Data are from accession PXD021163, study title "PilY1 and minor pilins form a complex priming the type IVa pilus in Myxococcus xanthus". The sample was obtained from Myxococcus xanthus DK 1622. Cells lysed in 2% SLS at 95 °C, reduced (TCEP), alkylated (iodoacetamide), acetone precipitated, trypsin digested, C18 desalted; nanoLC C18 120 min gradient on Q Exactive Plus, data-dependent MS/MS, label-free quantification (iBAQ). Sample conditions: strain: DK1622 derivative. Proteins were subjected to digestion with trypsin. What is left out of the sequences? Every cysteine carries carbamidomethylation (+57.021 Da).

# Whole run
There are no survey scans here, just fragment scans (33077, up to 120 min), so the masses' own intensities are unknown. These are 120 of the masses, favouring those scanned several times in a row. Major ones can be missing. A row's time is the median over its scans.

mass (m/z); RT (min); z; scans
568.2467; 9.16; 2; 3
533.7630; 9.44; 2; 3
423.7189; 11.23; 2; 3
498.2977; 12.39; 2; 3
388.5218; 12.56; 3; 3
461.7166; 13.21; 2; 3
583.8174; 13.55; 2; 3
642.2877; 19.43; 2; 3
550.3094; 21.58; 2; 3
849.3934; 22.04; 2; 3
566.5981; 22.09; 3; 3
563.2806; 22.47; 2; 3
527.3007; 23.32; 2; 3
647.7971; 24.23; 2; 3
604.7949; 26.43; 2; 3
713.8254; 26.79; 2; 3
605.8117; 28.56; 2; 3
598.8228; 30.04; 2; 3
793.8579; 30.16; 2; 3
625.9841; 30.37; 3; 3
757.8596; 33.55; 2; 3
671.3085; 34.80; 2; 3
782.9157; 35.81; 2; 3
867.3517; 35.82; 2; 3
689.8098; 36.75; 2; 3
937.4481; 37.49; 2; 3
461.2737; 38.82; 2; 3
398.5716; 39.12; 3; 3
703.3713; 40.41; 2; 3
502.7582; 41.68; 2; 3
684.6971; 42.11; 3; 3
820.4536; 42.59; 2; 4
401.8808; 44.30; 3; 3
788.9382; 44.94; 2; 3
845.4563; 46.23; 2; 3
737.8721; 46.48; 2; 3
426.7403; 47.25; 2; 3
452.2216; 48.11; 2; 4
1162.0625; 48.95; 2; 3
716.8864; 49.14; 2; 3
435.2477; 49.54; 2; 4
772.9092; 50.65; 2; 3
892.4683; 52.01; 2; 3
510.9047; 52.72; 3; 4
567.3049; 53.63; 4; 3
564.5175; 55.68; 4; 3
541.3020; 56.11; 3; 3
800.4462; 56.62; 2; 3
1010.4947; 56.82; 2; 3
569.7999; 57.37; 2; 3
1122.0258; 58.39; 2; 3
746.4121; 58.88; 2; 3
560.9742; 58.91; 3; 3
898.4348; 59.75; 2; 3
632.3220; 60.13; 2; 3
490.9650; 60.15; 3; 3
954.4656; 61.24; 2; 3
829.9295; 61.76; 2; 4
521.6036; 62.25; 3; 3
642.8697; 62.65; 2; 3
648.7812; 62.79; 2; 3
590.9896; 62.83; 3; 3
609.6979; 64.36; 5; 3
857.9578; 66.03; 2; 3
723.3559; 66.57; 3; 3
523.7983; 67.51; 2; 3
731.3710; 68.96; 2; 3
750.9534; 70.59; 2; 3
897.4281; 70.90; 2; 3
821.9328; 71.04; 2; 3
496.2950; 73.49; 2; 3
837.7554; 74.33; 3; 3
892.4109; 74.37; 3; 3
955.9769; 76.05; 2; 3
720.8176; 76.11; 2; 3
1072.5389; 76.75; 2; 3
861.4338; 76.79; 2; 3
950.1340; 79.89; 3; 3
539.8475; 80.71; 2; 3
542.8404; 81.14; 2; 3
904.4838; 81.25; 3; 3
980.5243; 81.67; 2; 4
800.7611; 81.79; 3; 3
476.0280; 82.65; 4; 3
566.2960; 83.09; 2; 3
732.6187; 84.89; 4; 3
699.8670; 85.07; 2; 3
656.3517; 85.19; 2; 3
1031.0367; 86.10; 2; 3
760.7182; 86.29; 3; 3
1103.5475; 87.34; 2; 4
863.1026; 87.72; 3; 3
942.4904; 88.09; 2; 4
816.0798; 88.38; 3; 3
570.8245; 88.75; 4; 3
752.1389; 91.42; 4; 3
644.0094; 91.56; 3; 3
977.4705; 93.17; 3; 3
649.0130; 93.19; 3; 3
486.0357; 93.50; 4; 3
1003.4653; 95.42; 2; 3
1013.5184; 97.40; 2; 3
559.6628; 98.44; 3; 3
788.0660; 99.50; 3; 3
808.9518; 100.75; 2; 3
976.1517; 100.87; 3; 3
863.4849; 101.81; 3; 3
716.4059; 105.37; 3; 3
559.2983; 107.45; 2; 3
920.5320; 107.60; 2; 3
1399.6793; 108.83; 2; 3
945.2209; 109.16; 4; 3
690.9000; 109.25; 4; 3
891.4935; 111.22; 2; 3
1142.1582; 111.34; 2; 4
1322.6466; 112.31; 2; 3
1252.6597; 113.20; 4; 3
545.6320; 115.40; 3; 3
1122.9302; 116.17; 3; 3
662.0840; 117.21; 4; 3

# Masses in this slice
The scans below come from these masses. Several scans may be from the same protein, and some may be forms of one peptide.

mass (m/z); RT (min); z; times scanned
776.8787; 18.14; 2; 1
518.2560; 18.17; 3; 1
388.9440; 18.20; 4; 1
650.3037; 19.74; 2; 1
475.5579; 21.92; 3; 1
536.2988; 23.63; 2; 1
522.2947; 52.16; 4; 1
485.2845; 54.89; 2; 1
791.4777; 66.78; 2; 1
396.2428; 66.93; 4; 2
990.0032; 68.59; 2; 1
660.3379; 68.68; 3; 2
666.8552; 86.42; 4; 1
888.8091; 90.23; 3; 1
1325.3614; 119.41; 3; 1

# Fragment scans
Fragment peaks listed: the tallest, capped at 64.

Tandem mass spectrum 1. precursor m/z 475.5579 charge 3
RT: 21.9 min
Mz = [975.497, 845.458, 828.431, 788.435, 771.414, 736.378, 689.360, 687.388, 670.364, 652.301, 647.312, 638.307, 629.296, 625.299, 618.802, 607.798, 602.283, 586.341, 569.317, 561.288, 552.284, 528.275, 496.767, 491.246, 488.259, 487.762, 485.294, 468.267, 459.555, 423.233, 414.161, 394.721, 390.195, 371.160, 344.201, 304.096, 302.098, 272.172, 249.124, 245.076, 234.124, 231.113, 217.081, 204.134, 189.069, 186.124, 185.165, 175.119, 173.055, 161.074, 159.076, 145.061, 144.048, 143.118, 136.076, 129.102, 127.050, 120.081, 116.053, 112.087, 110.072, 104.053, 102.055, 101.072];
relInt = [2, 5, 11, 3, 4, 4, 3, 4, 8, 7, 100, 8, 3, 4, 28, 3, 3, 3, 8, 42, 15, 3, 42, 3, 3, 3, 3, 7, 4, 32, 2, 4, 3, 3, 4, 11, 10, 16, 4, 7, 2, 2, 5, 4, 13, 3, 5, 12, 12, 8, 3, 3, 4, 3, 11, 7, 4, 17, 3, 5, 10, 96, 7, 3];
Proposed peptide: MGDEFGTTTGRPR
Probability correct: 99%
Protein: Adenylosuccinate synthetase (purA, Q1D936)
Fragment assignments:
102.055 Imm-E
104.053 Imm-M
112.087 Imm-R-NH3
120.081 Imm-F
145.061 internal-GD-CO
159.076 internal-GT
161.074 a2
173.055 internal-GD
175.119 y1
189.069 b2
217.081 internal-DE-CO
245.076 internal-DE
272.172 y2
302.098 internal-GDE
304.096 b3
344.201 y6++
394.721 y7++
423.233 y8++
468.267 y4-NH3
485.294 y4
487.762 y9-H2O++
488.259 y9-NH3++
496.767 y9++
552.284 y10-H2O++
561.288 y10++
569.317 y5-NH3
586.341 y5
618.802 y11++
638.307 y12-H2O++
647.312 y12++
670.364 y6-NH3
687.388 y6
771.414 y7-NH3
788.435 y7
828.431 y8-NH3
845.458 y8
975.497 y9-NH3

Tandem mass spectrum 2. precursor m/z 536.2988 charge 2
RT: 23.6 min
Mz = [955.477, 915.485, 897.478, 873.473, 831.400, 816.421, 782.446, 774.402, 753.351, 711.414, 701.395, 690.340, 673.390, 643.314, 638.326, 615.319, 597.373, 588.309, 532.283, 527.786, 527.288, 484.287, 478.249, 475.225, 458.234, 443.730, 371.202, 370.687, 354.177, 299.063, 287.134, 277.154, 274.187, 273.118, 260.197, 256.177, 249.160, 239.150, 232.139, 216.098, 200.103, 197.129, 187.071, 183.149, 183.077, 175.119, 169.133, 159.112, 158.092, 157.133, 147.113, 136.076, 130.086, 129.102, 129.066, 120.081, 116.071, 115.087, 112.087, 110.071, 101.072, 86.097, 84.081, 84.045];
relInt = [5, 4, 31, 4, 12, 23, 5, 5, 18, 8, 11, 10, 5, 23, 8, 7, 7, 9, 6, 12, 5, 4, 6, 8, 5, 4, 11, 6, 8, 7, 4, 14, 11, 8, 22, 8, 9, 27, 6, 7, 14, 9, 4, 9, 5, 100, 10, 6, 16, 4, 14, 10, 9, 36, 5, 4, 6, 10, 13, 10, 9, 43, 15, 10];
Proposed peptide: VRDLLNADR
Probability correct: 99%
Protein: Adenylosuccinate synthetase (purA, Q1D936)
Fragment assignments:
86.097 Imm-L/I
112.087 Imm-R-NH3
158.092 y1-NH3
175.119 y1
187.071 internal-AD
239.150 b2-NH3
256.177 b2
273.118 y2-NH3
354.177 b3-NH3
371.202 b3
475.225 y4
478.249 y8-NH3++
484.287 b4
527.288 parent-H2O++
527.786 parent-NH3++
588.309 y5
597.373 b5
701.395 y6
711.414 b6
782.446 b7
816.421 y7
897.478 b8

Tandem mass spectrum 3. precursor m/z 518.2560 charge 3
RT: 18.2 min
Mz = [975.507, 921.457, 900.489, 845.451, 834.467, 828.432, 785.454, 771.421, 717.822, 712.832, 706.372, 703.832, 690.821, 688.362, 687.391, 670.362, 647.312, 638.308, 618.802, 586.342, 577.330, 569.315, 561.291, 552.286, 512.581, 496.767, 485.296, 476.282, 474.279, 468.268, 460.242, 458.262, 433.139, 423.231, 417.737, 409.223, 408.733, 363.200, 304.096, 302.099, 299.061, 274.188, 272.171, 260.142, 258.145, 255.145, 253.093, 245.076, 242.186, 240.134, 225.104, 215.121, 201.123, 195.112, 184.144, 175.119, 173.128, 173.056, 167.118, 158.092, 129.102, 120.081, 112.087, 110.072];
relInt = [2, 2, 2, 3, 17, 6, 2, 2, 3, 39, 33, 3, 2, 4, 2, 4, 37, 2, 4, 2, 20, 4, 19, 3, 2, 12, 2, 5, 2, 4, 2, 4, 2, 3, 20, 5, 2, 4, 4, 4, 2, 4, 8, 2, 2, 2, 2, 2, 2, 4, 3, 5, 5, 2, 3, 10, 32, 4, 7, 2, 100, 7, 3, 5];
Relative to scan 1, the neutral mass is about 128.09 Da heavier. Shared peaks include that scan's y5, y6, y8, y8++, y9++, y10++, y11++ and y12++.
Proposed peptide: KMGDEFGTTTGRPR
Probability correct: 99%
Protein: Adenylosuccinate synthetase (purA, Q1D936)
Fragment assignments:
112.087 Imm-R-NH3
120.081 Imm-F
158.092 y1-NH3
175.119 y1
255.145 y2-NH3
260.142 b2
272.171 y2
302.099 internal-GDE
304.096 internal-MGD
423.231 y8++
433.139 internal-MGDE
468.268 y4-NH3
485.296 y4
496.767 y9++
512.581 parent-NH3+++
552.286 y10-H2O++
561.291 y10++
569.315 y5-NH3
586.342 y5
618.802 y11++
638.308 y12-H2O++
647.312 y12++
670.362 y6-NH3
687.391 y6
703.832 y13-H2O++
712.832 y13++
828.432 y8-NH3
845.451 y8
975.507 y9-NH3
Likely interfering peptide: SLKETLTSR, charge 2, m/z 517.80; its peaks: b2 201.123, y3 363.200, b4 458.262, y4 476.282, y5 577.330, y6 706.372, y7 834.467

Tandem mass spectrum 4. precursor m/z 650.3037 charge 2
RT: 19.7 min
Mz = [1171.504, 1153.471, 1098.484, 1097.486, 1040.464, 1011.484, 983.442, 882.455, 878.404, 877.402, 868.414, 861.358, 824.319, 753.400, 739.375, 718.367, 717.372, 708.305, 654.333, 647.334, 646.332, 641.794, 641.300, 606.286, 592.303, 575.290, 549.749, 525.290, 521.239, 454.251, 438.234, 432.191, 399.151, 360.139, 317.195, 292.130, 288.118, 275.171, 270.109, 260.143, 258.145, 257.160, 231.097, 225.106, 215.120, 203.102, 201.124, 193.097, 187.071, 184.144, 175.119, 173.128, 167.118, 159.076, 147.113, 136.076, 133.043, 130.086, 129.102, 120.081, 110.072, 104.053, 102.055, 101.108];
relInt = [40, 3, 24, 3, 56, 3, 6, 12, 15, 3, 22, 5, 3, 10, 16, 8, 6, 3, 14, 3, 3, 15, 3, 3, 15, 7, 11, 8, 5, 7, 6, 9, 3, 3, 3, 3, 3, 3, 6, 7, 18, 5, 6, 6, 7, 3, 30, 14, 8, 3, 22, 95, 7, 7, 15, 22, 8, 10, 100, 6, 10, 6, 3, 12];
Compared with scan 3, this peptide measures about 253.15 Da lighter. Shared peaks include that scan's b2 and y1. Shifted by that mass: that scan's y8 to 592.303 (y6 here).
Proposed peptide: KMGDEFGTTTGR
Probability correct: 99%
Protein: Adenylosuccinate synthetase (purA, Q1D936)
Fragment assignments:
101.108 a1
102.055 Imm-E
104.053 Imm-M
120.081 Imm-F
175.119 y1
260.143 b2
432.191 b4
592.303 y6
641.300 parent-H2O++
641.794 parent-NH3++
708.305 b6
739.375 y7
868.414 y8
983.442 y9
1040.464 y10
1171.504 y11

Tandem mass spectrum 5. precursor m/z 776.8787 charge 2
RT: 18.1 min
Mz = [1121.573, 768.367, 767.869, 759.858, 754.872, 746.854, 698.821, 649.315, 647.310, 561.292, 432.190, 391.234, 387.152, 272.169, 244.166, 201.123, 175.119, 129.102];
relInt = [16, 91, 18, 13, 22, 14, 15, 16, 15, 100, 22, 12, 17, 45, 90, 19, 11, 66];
Same neutral mass as scan 3, at another charge and at about the same time. Recurring here: that scan's y1, y2, y10++ and y12++.
Proposed peptide: KMGDEFGTTTGRPR
Probability correct: 90%
Protein: Adenylosuccinate synthetase (purA, Q1D936)
Fragment assignments:
175.119 y1
272.169 y2
432.190 b4
561.292 y10++
647.310 y12++
767.869 parent-H2O++
768.367 parent-NH3++
1121.573 y10

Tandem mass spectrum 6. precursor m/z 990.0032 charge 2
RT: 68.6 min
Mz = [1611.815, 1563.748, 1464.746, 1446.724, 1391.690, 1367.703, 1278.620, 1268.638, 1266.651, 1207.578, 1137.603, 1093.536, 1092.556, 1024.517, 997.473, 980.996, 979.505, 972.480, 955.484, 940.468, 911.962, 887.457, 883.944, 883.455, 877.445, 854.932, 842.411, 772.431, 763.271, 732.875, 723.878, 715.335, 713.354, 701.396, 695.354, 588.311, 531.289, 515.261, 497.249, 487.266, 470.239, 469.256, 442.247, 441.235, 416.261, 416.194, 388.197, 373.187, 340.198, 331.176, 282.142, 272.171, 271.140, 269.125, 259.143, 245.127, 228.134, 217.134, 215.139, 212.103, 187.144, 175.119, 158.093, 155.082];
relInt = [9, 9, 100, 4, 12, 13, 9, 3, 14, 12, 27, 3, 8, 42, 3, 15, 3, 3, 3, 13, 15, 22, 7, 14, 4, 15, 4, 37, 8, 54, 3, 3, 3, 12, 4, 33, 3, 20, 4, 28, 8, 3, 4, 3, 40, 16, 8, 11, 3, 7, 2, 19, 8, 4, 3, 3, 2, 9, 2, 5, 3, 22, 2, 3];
Proposed peptide: VGGGPFPTELHDAIGDQLR
Probability correct: 99%
Protein: Adenylosuccinate synthetase (purA, Q1D936)
Fragment assignments:
155.082 internal-GP
158.093 y1-NH3
175.119 y1
212.103 internal-GGP
217.134 internal-PF-CO
245.127 internal-PF
269.125 internal-GGGP
271.140 b4
416.261 y3
441.235 internal-PTEL
487.266 a6
497.249 b6-H2O
515.261 b6
531.289 y4
588.311 y5
695.354 b8-H2O
701.396 y6
713.354 b8
723.878 y13-H2O++
732.875 y13++
772.431 y7
842.411 b9
854.932 y15++
883.455 y16++
887.457 y8
911.962 y17++
940.468 y18++
955.484 b10
980.996 parent-H2O++
1024.517 y9
1092.556 b11
1137.603 y10
1207.578 b12
1266.651 y11
1278.620 b13
1367.703 y12
1391.690 b14
1446.724 y13-H2O
1464.746 y13
1563.748 b16
1611.815 y14

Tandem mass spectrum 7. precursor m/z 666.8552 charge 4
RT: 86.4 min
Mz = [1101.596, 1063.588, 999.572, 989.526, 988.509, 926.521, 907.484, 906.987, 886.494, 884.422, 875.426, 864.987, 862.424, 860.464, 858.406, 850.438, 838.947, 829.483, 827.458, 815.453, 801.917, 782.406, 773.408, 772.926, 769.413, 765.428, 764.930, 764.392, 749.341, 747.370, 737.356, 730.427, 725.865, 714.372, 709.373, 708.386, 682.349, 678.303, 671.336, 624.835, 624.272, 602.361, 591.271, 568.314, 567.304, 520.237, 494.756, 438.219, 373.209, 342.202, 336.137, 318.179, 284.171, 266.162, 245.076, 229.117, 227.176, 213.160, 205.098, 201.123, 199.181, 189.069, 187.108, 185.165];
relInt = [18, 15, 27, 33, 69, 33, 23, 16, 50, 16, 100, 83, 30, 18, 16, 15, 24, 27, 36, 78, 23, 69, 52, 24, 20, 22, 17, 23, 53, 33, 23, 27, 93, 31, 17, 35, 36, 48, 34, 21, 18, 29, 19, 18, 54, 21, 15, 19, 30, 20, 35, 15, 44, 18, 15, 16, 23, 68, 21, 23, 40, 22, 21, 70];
Proposed peptide: GFLKDDAQLLISDNAHVIFPWHK
Probability correct: 99%
Protein: Adenylosuccinate synthetase (purA, Q1D936)
Fragment assignments:
185.165 internal-VI-CO
199.181 internal-LL-CO
201.123 internal-IS
205.098 b2
213.160 internal-VI
227.176 internal-LL
266.162 y2-H2O
284.171 y2
318.179 b3
438.219 b8++
494.756 b9++
567.304 y4
624.835 y10++
682.349 y11++
714.372 y5
725.865 y12++
747.370 b7
773.408 y13-H2O++
782.406 y13++
827.458 y6
838.947 y14++
858.406 b8-NH3
875.426 b8
886.494 y15-H2O++
926.521 y7
988.509 b9
1063.588 y8
1101.596 b10

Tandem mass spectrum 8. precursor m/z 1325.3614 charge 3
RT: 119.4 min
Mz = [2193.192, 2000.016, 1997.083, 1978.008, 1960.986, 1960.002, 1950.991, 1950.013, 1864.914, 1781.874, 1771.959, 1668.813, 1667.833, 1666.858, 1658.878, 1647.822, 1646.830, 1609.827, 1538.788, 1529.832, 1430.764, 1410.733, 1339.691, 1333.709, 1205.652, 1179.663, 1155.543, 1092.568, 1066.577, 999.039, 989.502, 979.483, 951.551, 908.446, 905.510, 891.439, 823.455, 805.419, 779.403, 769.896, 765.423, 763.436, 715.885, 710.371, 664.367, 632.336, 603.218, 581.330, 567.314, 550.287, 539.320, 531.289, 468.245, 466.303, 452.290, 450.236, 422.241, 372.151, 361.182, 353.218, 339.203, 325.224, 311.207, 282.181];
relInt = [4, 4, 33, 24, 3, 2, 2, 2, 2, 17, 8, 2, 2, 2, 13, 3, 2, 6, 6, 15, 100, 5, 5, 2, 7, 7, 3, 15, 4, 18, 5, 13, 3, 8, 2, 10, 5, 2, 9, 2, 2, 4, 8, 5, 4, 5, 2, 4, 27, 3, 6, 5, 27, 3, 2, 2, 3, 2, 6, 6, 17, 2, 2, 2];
Proposed peptide: LPAALDELKDLCAQAGDPVPQLEVPQILAEFTGLGER
Probability correct: 99%
Protein: Adenylosuccinate synthetase (purA, Q1D936)
Fragment assignments:
282.181 b3
325.224 a4
339.203 internal-PQL
353.218 b4
361.182 y3
372.151 internal-QAGD
422.241 internal-PVPQ
466.303 b5
468.245 internal-PQLE
531.289 y5
567.314 internal-PQLEV
581.330 b6
632.336 y6
664.367 internal-PVPQLE
710.371 b7
715.885 y13++
765.423 y14++
769.896 b14++
779.403 y7
805.419 b15++
823.455 b8
891.439 b17++
908.446 y8
951.551 b9
979.483 y9
989.502 b19++
999.039 y18++
1066.577 b10
1092.568 y10
1179.663 b11
1205.652 y11
1333.709 y12
1339.691 b12
1410.733 b13
1430.764 y13
1529.832 y14
1538.788 b14
1609.827 b15
1658.878 y15
1666.858 b16
1771.959 y16
1781.874 b17
1978.008 b19
1997.083 y18
2193.192 y20

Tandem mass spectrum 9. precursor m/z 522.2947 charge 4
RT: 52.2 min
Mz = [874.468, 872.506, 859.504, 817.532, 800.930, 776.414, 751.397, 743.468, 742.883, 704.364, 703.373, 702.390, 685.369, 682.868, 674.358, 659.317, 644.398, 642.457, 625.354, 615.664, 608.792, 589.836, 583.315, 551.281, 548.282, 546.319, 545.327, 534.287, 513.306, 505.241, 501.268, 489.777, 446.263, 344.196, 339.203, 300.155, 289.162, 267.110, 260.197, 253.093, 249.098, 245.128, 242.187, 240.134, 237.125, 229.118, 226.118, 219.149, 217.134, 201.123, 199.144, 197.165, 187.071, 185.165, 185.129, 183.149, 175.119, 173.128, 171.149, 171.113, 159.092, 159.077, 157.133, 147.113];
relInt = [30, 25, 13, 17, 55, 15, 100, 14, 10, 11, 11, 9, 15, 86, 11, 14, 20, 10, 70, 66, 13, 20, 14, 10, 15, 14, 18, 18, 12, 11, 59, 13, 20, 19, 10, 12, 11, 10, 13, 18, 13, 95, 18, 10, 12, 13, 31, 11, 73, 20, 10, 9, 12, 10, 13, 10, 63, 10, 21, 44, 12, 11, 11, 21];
Proposed peptide: LKPFVHDASLYLSGQVRR
Probability correct: 99%
Protein: Adenylosuccinate synthetase (purA, Q1D936)
Fragment assignments:
159.077 internal-AS
173.128 internal-SL-CO
175.119 y1
187.071 internal-DA
201.123 internal-SL
217.134 internal-PF-CO
242.187 b2
245.128 internal-PF
253.093 internal-HD
344.196 internal-PFV
489.777 y8++
501.268 y13+++
534.287 y14+++
546.319 y9++
583.315 y15+++
589.836 y10++
615.664 y16+++
625.354 y11++
674.358 y12-NH3++
682.868 y12++
685.369 y6-NH3
742.883 y13-NH3++
751.397 y13++
800.930 y14++
874.468 y15++

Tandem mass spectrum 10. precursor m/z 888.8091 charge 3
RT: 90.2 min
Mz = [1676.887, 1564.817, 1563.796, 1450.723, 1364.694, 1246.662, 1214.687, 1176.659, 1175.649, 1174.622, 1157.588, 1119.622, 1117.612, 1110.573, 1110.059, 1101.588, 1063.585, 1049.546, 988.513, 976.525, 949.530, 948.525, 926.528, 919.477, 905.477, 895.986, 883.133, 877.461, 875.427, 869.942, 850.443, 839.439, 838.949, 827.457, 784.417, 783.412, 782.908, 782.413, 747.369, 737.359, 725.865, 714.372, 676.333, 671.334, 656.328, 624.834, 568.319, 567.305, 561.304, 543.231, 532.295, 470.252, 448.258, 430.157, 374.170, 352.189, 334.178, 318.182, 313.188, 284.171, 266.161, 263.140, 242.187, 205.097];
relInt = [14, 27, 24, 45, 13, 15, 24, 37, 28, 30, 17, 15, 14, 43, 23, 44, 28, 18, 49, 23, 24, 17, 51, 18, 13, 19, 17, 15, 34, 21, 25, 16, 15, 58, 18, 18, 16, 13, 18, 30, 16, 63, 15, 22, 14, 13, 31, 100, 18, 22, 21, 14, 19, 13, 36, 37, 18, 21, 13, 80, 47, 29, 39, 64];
The same neutral mass as scan 7, at another charge, but 4 min later. Recurring here: scan 7's y5, y6, y7, y8, y10++, y12++, y13++ and y14++.
Proposed peptide: GFLKDDAQLLISDNAHVIFPWHK
Probability correct: 90%
Protein: Adenylosuccinate synthetase (purA, Q1D936)
Fragment assignments:
205.097 b2
242.187 internal-LK
266.161 y2-H2O
284.171 y2
313.188 internal-AQL
318.182 b3
430.157 internal-DDAQ
470.252 y3
532.295 y8++
561.304 b5
567.305 y4
624.834 y10++
676.333 b6
714.372 y5
725.865 y12++
747.369 b7
782.413 y13++
782.908 y13++ 13C
783.412 y13++ 13C2
827.457 y6
838.949 y14++
869.942 b16++
875.427 b8
883.133 parent-NH3+++
919.477 b17++
926.528 y7
988.513 b9
1049.546 b19++
1063.585 y8
1101.588 b10
1110.059 y19++
1214.687 b11
1450.723 y12
1563.796 y13
1676.887 y14

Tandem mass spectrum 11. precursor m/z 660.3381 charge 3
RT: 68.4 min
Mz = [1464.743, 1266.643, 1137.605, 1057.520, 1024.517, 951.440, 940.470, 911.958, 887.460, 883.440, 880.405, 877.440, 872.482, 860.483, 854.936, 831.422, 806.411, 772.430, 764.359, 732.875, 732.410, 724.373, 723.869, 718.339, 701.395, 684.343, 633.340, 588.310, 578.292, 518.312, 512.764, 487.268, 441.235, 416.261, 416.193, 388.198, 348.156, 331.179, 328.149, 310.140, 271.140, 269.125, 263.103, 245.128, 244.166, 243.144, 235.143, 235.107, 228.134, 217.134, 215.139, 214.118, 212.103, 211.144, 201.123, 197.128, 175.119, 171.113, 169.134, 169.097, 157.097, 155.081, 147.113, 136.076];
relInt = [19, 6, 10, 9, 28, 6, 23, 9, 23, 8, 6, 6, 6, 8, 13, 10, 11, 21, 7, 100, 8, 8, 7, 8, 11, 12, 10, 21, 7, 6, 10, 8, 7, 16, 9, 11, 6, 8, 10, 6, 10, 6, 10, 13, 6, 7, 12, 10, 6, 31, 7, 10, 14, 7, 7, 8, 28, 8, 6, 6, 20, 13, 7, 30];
Same neutral mass as scan 6, in a different charge state and at about the same time. Recurring here: that scan's y10, y11, y13, y13++, y15++, y16++, y17++ and y18++.
Proposed peptide: VGGGPFPTELHDAIGDQLR
Probability correct: 99%
Protein: Adenylosuccinate synthetase (purA, Q1D936)
Fragment assignments:
155.081 internal-GP
157.097 b2
171.113 internal-IG
175.119 y1
212.103 internal-GGP
214.118 b3
217.134 internal-PF-CO
243.144 a4
245.128 internal-PF
269.125 internal-GGGP
271.140 b4
310.140 internal-PTE-H2O
328.149 internal-PTE
416.261 y3
441.235 internal-PTEL
512.764 y9++
578.292 internal-PTELH
588.310 y5
684.343 y12++
701.395 y6
723.869 y13-H2O++
724.373 y13-H2O++ 13C
732.875 y13++
772.430 y7
806.411 y14++
854.936 y15++
883.440 y16++
887.460 y8
911.958 y17++
940.470 y18++
1024.517 y9
1137.605 y10
1266.643 y11
1464.743 y13

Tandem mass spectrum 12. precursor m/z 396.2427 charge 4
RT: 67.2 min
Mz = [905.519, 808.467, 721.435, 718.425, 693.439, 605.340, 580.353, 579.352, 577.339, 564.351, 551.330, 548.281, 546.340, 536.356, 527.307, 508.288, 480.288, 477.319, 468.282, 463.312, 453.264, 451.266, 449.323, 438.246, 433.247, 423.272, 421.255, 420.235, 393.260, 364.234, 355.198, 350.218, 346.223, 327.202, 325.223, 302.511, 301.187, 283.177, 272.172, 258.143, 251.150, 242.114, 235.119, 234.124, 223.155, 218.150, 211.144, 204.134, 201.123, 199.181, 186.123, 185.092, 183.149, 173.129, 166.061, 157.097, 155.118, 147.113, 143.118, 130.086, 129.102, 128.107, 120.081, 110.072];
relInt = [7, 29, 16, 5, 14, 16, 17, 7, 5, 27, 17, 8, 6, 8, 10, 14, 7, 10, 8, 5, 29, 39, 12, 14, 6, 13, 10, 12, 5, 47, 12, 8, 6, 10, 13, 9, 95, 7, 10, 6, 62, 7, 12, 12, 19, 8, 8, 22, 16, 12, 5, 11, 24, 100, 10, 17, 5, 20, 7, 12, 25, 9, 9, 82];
Proposed peptide: TVLHLIPSGILHPGK
Probability correct: 99%
Protein: Adenylosuccinate synthetase (purA, Q1D936)
Fragment assignments:
110.072 Imm-H
129.102 y1-H2O
130.086 y1-NH3
147.113 y1
157.097 internal-PS-CO
173.129 a2
183.149 internal-IP-CO
185.092 internal-PS
186.123 y2-H2O
201.123 b2
204.134 y2
211.144 internal-IP
223.155 internal-LH-CO
235.119 internal-HP
242.114 internal-PSG
251.150 internal-LH
258.143 internal-SGI
283.177 y3-H2O
301.187 y3
302.511 y9+++
350.218 internal-VLH
355.198 internal-IPSG
364.234 internal-LHL
420.235 y4-H2O
421.255 internal-GILH
423.272 a4
438.246 y4
451.266 b4
453.264 y9++
468.282 internal-PSGIL
477.319 internal-LHLI
536.356 a5
546.340 b5-H2O
551.330 y5
564.351 b5
605.340 internal-PSGILH
718.425 b14++
721.435 y7
808.467 y8
905.519 y9

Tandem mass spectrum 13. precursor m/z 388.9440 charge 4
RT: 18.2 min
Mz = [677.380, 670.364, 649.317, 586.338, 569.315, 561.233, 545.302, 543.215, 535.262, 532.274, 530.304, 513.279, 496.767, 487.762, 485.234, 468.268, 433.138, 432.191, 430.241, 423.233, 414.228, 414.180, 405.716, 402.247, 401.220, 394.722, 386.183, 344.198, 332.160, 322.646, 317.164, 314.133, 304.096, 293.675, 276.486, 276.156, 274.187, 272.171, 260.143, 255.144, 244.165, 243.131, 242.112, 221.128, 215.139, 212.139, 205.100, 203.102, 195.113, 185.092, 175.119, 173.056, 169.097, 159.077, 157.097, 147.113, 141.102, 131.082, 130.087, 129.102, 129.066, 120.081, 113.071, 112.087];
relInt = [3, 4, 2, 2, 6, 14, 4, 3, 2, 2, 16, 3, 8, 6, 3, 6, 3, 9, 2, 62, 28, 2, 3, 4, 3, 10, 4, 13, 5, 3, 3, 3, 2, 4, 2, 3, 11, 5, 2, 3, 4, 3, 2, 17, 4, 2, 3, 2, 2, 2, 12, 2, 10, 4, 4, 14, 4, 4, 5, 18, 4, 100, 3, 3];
The same neutral mass as scan 3, in a different charge state and at about the same time. The peaks in common include scan 3's b2, y1, y2, y5, y8++ and y9++.
Proposed peptide: KMGDEFGTTTGRPR
Probability correct: 99%
Protein: Adenylosuccinate synthetase (purA, Q1D936)
Fragment assignments:
112.087 Imm-R-NH3
120.081 Imm-F
131.082 internal-GT-CO
159.077 internal-GT
173.056 internal-GD
175.119 y1
185.092 internal-TT-H2O
203.102 internal-TT
255.144 y2-NH3
260.143 b2
272.171 y2
293.675 y5++
304.096 internal-MGD
317.164 b3
344.198 y6++
394.722 y7++
414.180 b4-H2O
414.228 y8-H2O++
423.233 y8++
432.191 b4
433.138 internal-MGDE
468.268 y4-NH3
487.762 y9-H2O++
496.767 y9++
561.233 b5
569.315 y5-NH3
586.338 y5
670.364 y6-NH3

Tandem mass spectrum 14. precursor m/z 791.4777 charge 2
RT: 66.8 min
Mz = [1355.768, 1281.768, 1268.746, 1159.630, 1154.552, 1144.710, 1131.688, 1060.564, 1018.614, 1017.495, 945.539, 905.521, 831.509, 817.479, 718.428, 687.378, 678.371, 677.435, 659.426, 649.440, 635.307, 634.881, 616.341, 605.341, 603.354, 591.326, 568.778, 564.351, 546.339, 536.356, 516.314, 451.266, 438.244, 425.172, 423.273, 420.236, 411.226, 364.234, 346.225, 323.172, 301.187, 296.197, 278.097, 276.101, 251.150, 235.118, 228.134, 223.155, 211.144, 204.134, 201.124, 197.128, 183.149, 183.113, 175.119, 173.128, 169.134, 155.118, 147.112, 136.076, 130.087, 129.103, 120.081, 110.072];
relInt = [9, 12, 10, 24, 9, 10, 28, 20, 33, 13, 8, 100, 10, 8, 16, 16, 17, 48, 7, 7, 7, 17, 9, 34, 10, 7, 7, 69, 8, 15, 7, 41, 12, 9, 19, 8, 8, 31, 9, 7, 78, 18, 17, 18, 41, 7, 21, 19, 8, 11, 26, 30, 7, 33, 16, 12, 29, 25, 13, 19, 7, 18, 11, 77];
The same neutral mass as scan 12, in a different charge state and at about the same time. The peaks in common include scan 12's b4, b5, b14++, y1, y2, y3, y4 and y9.
Proposed peptide: TVLHLIPSGILHPGK
Probability correct: 99%
Protein: Adenylosuccinate synthetase (purA, Q1D936)
Fragment assignments:
110.072 Imm-H
129.103 y1-H2O
130.087 y1-NH3
147.112 y1
173.128 a2
183.113 b2-H2O
183.149 internal-IP-CO
201.124 b2
204.134 y2
211.144 internal-IP
223.155 internal-LH-CO
235.118 internal-HP
251.150 internal-LH
296.197 b3-H2O
301.187 y3
364.234 internal-LHL
420.236 y4-H2O
423.273 a4
438.244 y4
451.266 b4
516.314 b10++
536.356 a5
546.339 b5-H2O
564.351 b5
605.341 internal-PSGILH
634.881 y12++
649.440 a6
659.426 b6-H2O
677.435 b6
718.428 b14++
905.521 y9
1131.688 y11
1144.710 b11
1268.746 y12
1281.768 b12

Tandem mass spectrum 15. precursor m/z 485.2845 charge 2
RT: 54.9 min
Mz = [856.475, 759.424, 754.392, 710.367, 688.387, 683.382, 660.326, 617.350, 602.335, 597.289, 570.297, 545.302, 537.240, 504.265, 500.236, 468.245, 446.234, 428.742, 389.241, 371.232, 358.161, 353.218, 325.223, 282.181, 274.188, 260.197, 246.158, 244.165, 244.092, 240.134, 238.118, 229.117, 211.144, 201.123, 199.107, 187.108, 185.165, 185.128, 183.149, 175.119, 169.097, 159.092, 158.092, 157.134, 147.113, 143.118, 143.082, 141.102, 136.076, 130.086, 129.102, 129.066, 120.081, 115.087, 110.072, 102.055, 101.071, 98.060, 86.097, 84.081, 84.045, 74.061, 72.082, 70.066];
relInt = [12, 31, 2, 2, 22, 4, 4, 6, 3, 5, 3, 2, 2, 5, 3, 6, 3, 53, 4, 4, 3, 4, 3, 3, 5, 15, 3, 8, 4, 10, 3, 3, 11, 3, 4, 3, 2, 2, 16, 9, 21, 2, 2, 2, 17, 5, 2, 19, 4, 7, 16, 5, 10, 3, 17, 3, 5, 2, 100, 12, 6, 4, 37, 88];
Compared with scan 8, this peptide measures about 3004.51 Da lighter. Recurring here: scan 8's b3, b4 and b7.
Proposed peptide: LPAALDELK
Probability correct: 99%
Protein: Adenylosuccinate synthetase (purA, Q1D936)
Fragment assignments:
70.066 Imm-P
84.045 Imm-E-H2O
84.081 Imm-K-NH3
86.097 Imm-L/I
102.055 Imm-E
115.087 internal-AA-CO
129.102 y1-H2O
130.086 y1-NH3
141.102 internal-PA-CO
143.082 internal-AA
147.113 y1
157.134 internal-AL-CO
169.097 internal-PA
183.149 a2
185.128 internal-AL
201.123 internal-LD-CO
211.144 b2
229.117 internal-LD
240.134 internal-PAA
260.197 y2
282.181 b3
325.223 a4
353.218 b4
358.161 internal-LDE
371.232 y3-H2O
389.241 y3
428.742 y8++
468.245 internal-PAALD
504.265 y4
597.289 internal-PAALDE
617.350 y5
688.387 y6
710.367 b7
759.424 y7
856.475 y8

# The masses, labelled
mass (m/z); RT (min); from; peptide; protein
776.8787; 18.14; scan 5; KMGDEFGTTTGRPR; purA
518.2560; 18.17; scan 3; KMGDEFGTTTGRPR; purA
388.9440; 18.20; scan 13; KMGDEFGTTTGRPR; purA
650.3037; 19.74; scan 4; KMGDEFGTTTGR; purA
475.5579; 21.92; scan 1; MGDEFGTTTGRPR; purA
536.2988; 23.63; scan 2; VRDLLNADR; purA
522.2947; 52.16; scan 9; LKPFVHDASLYLSGQVRR; purA
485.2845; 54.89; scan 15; LPAALDELK; purA
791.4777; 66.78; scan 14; TVLHLIPSGILHPGK; purA
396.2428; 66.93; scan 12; TVLHLIPSGILHPGK; purA
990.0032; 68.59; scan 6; VGGGPFPTELHDAIGDQLR; purA
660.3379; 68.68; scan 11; VGGGPFPTELHDAIGDQLR; purA
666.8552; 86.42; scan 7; GFLKDDAQLLISDNAHVIFPWHK; purA
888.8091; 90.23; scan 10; GFLKDDAQLLISDNAHVIFPWHK; purA
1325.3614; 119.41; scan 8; LPAALDELKDLCAQAGDPVPQLEVPQILAEFTGLGER; purA

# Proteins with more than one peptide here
- Scans 1, 2, 3, 4, 5, 6, 7, 8, 9, 10, 11, 12, 13, 14 and 15: 10 peptides of Adenylosuccinate synthetase (purA, Q1D936). These scans cover residues 50-64, 90-112, 149-157, 166-220 and 279-311 of its 436 residues.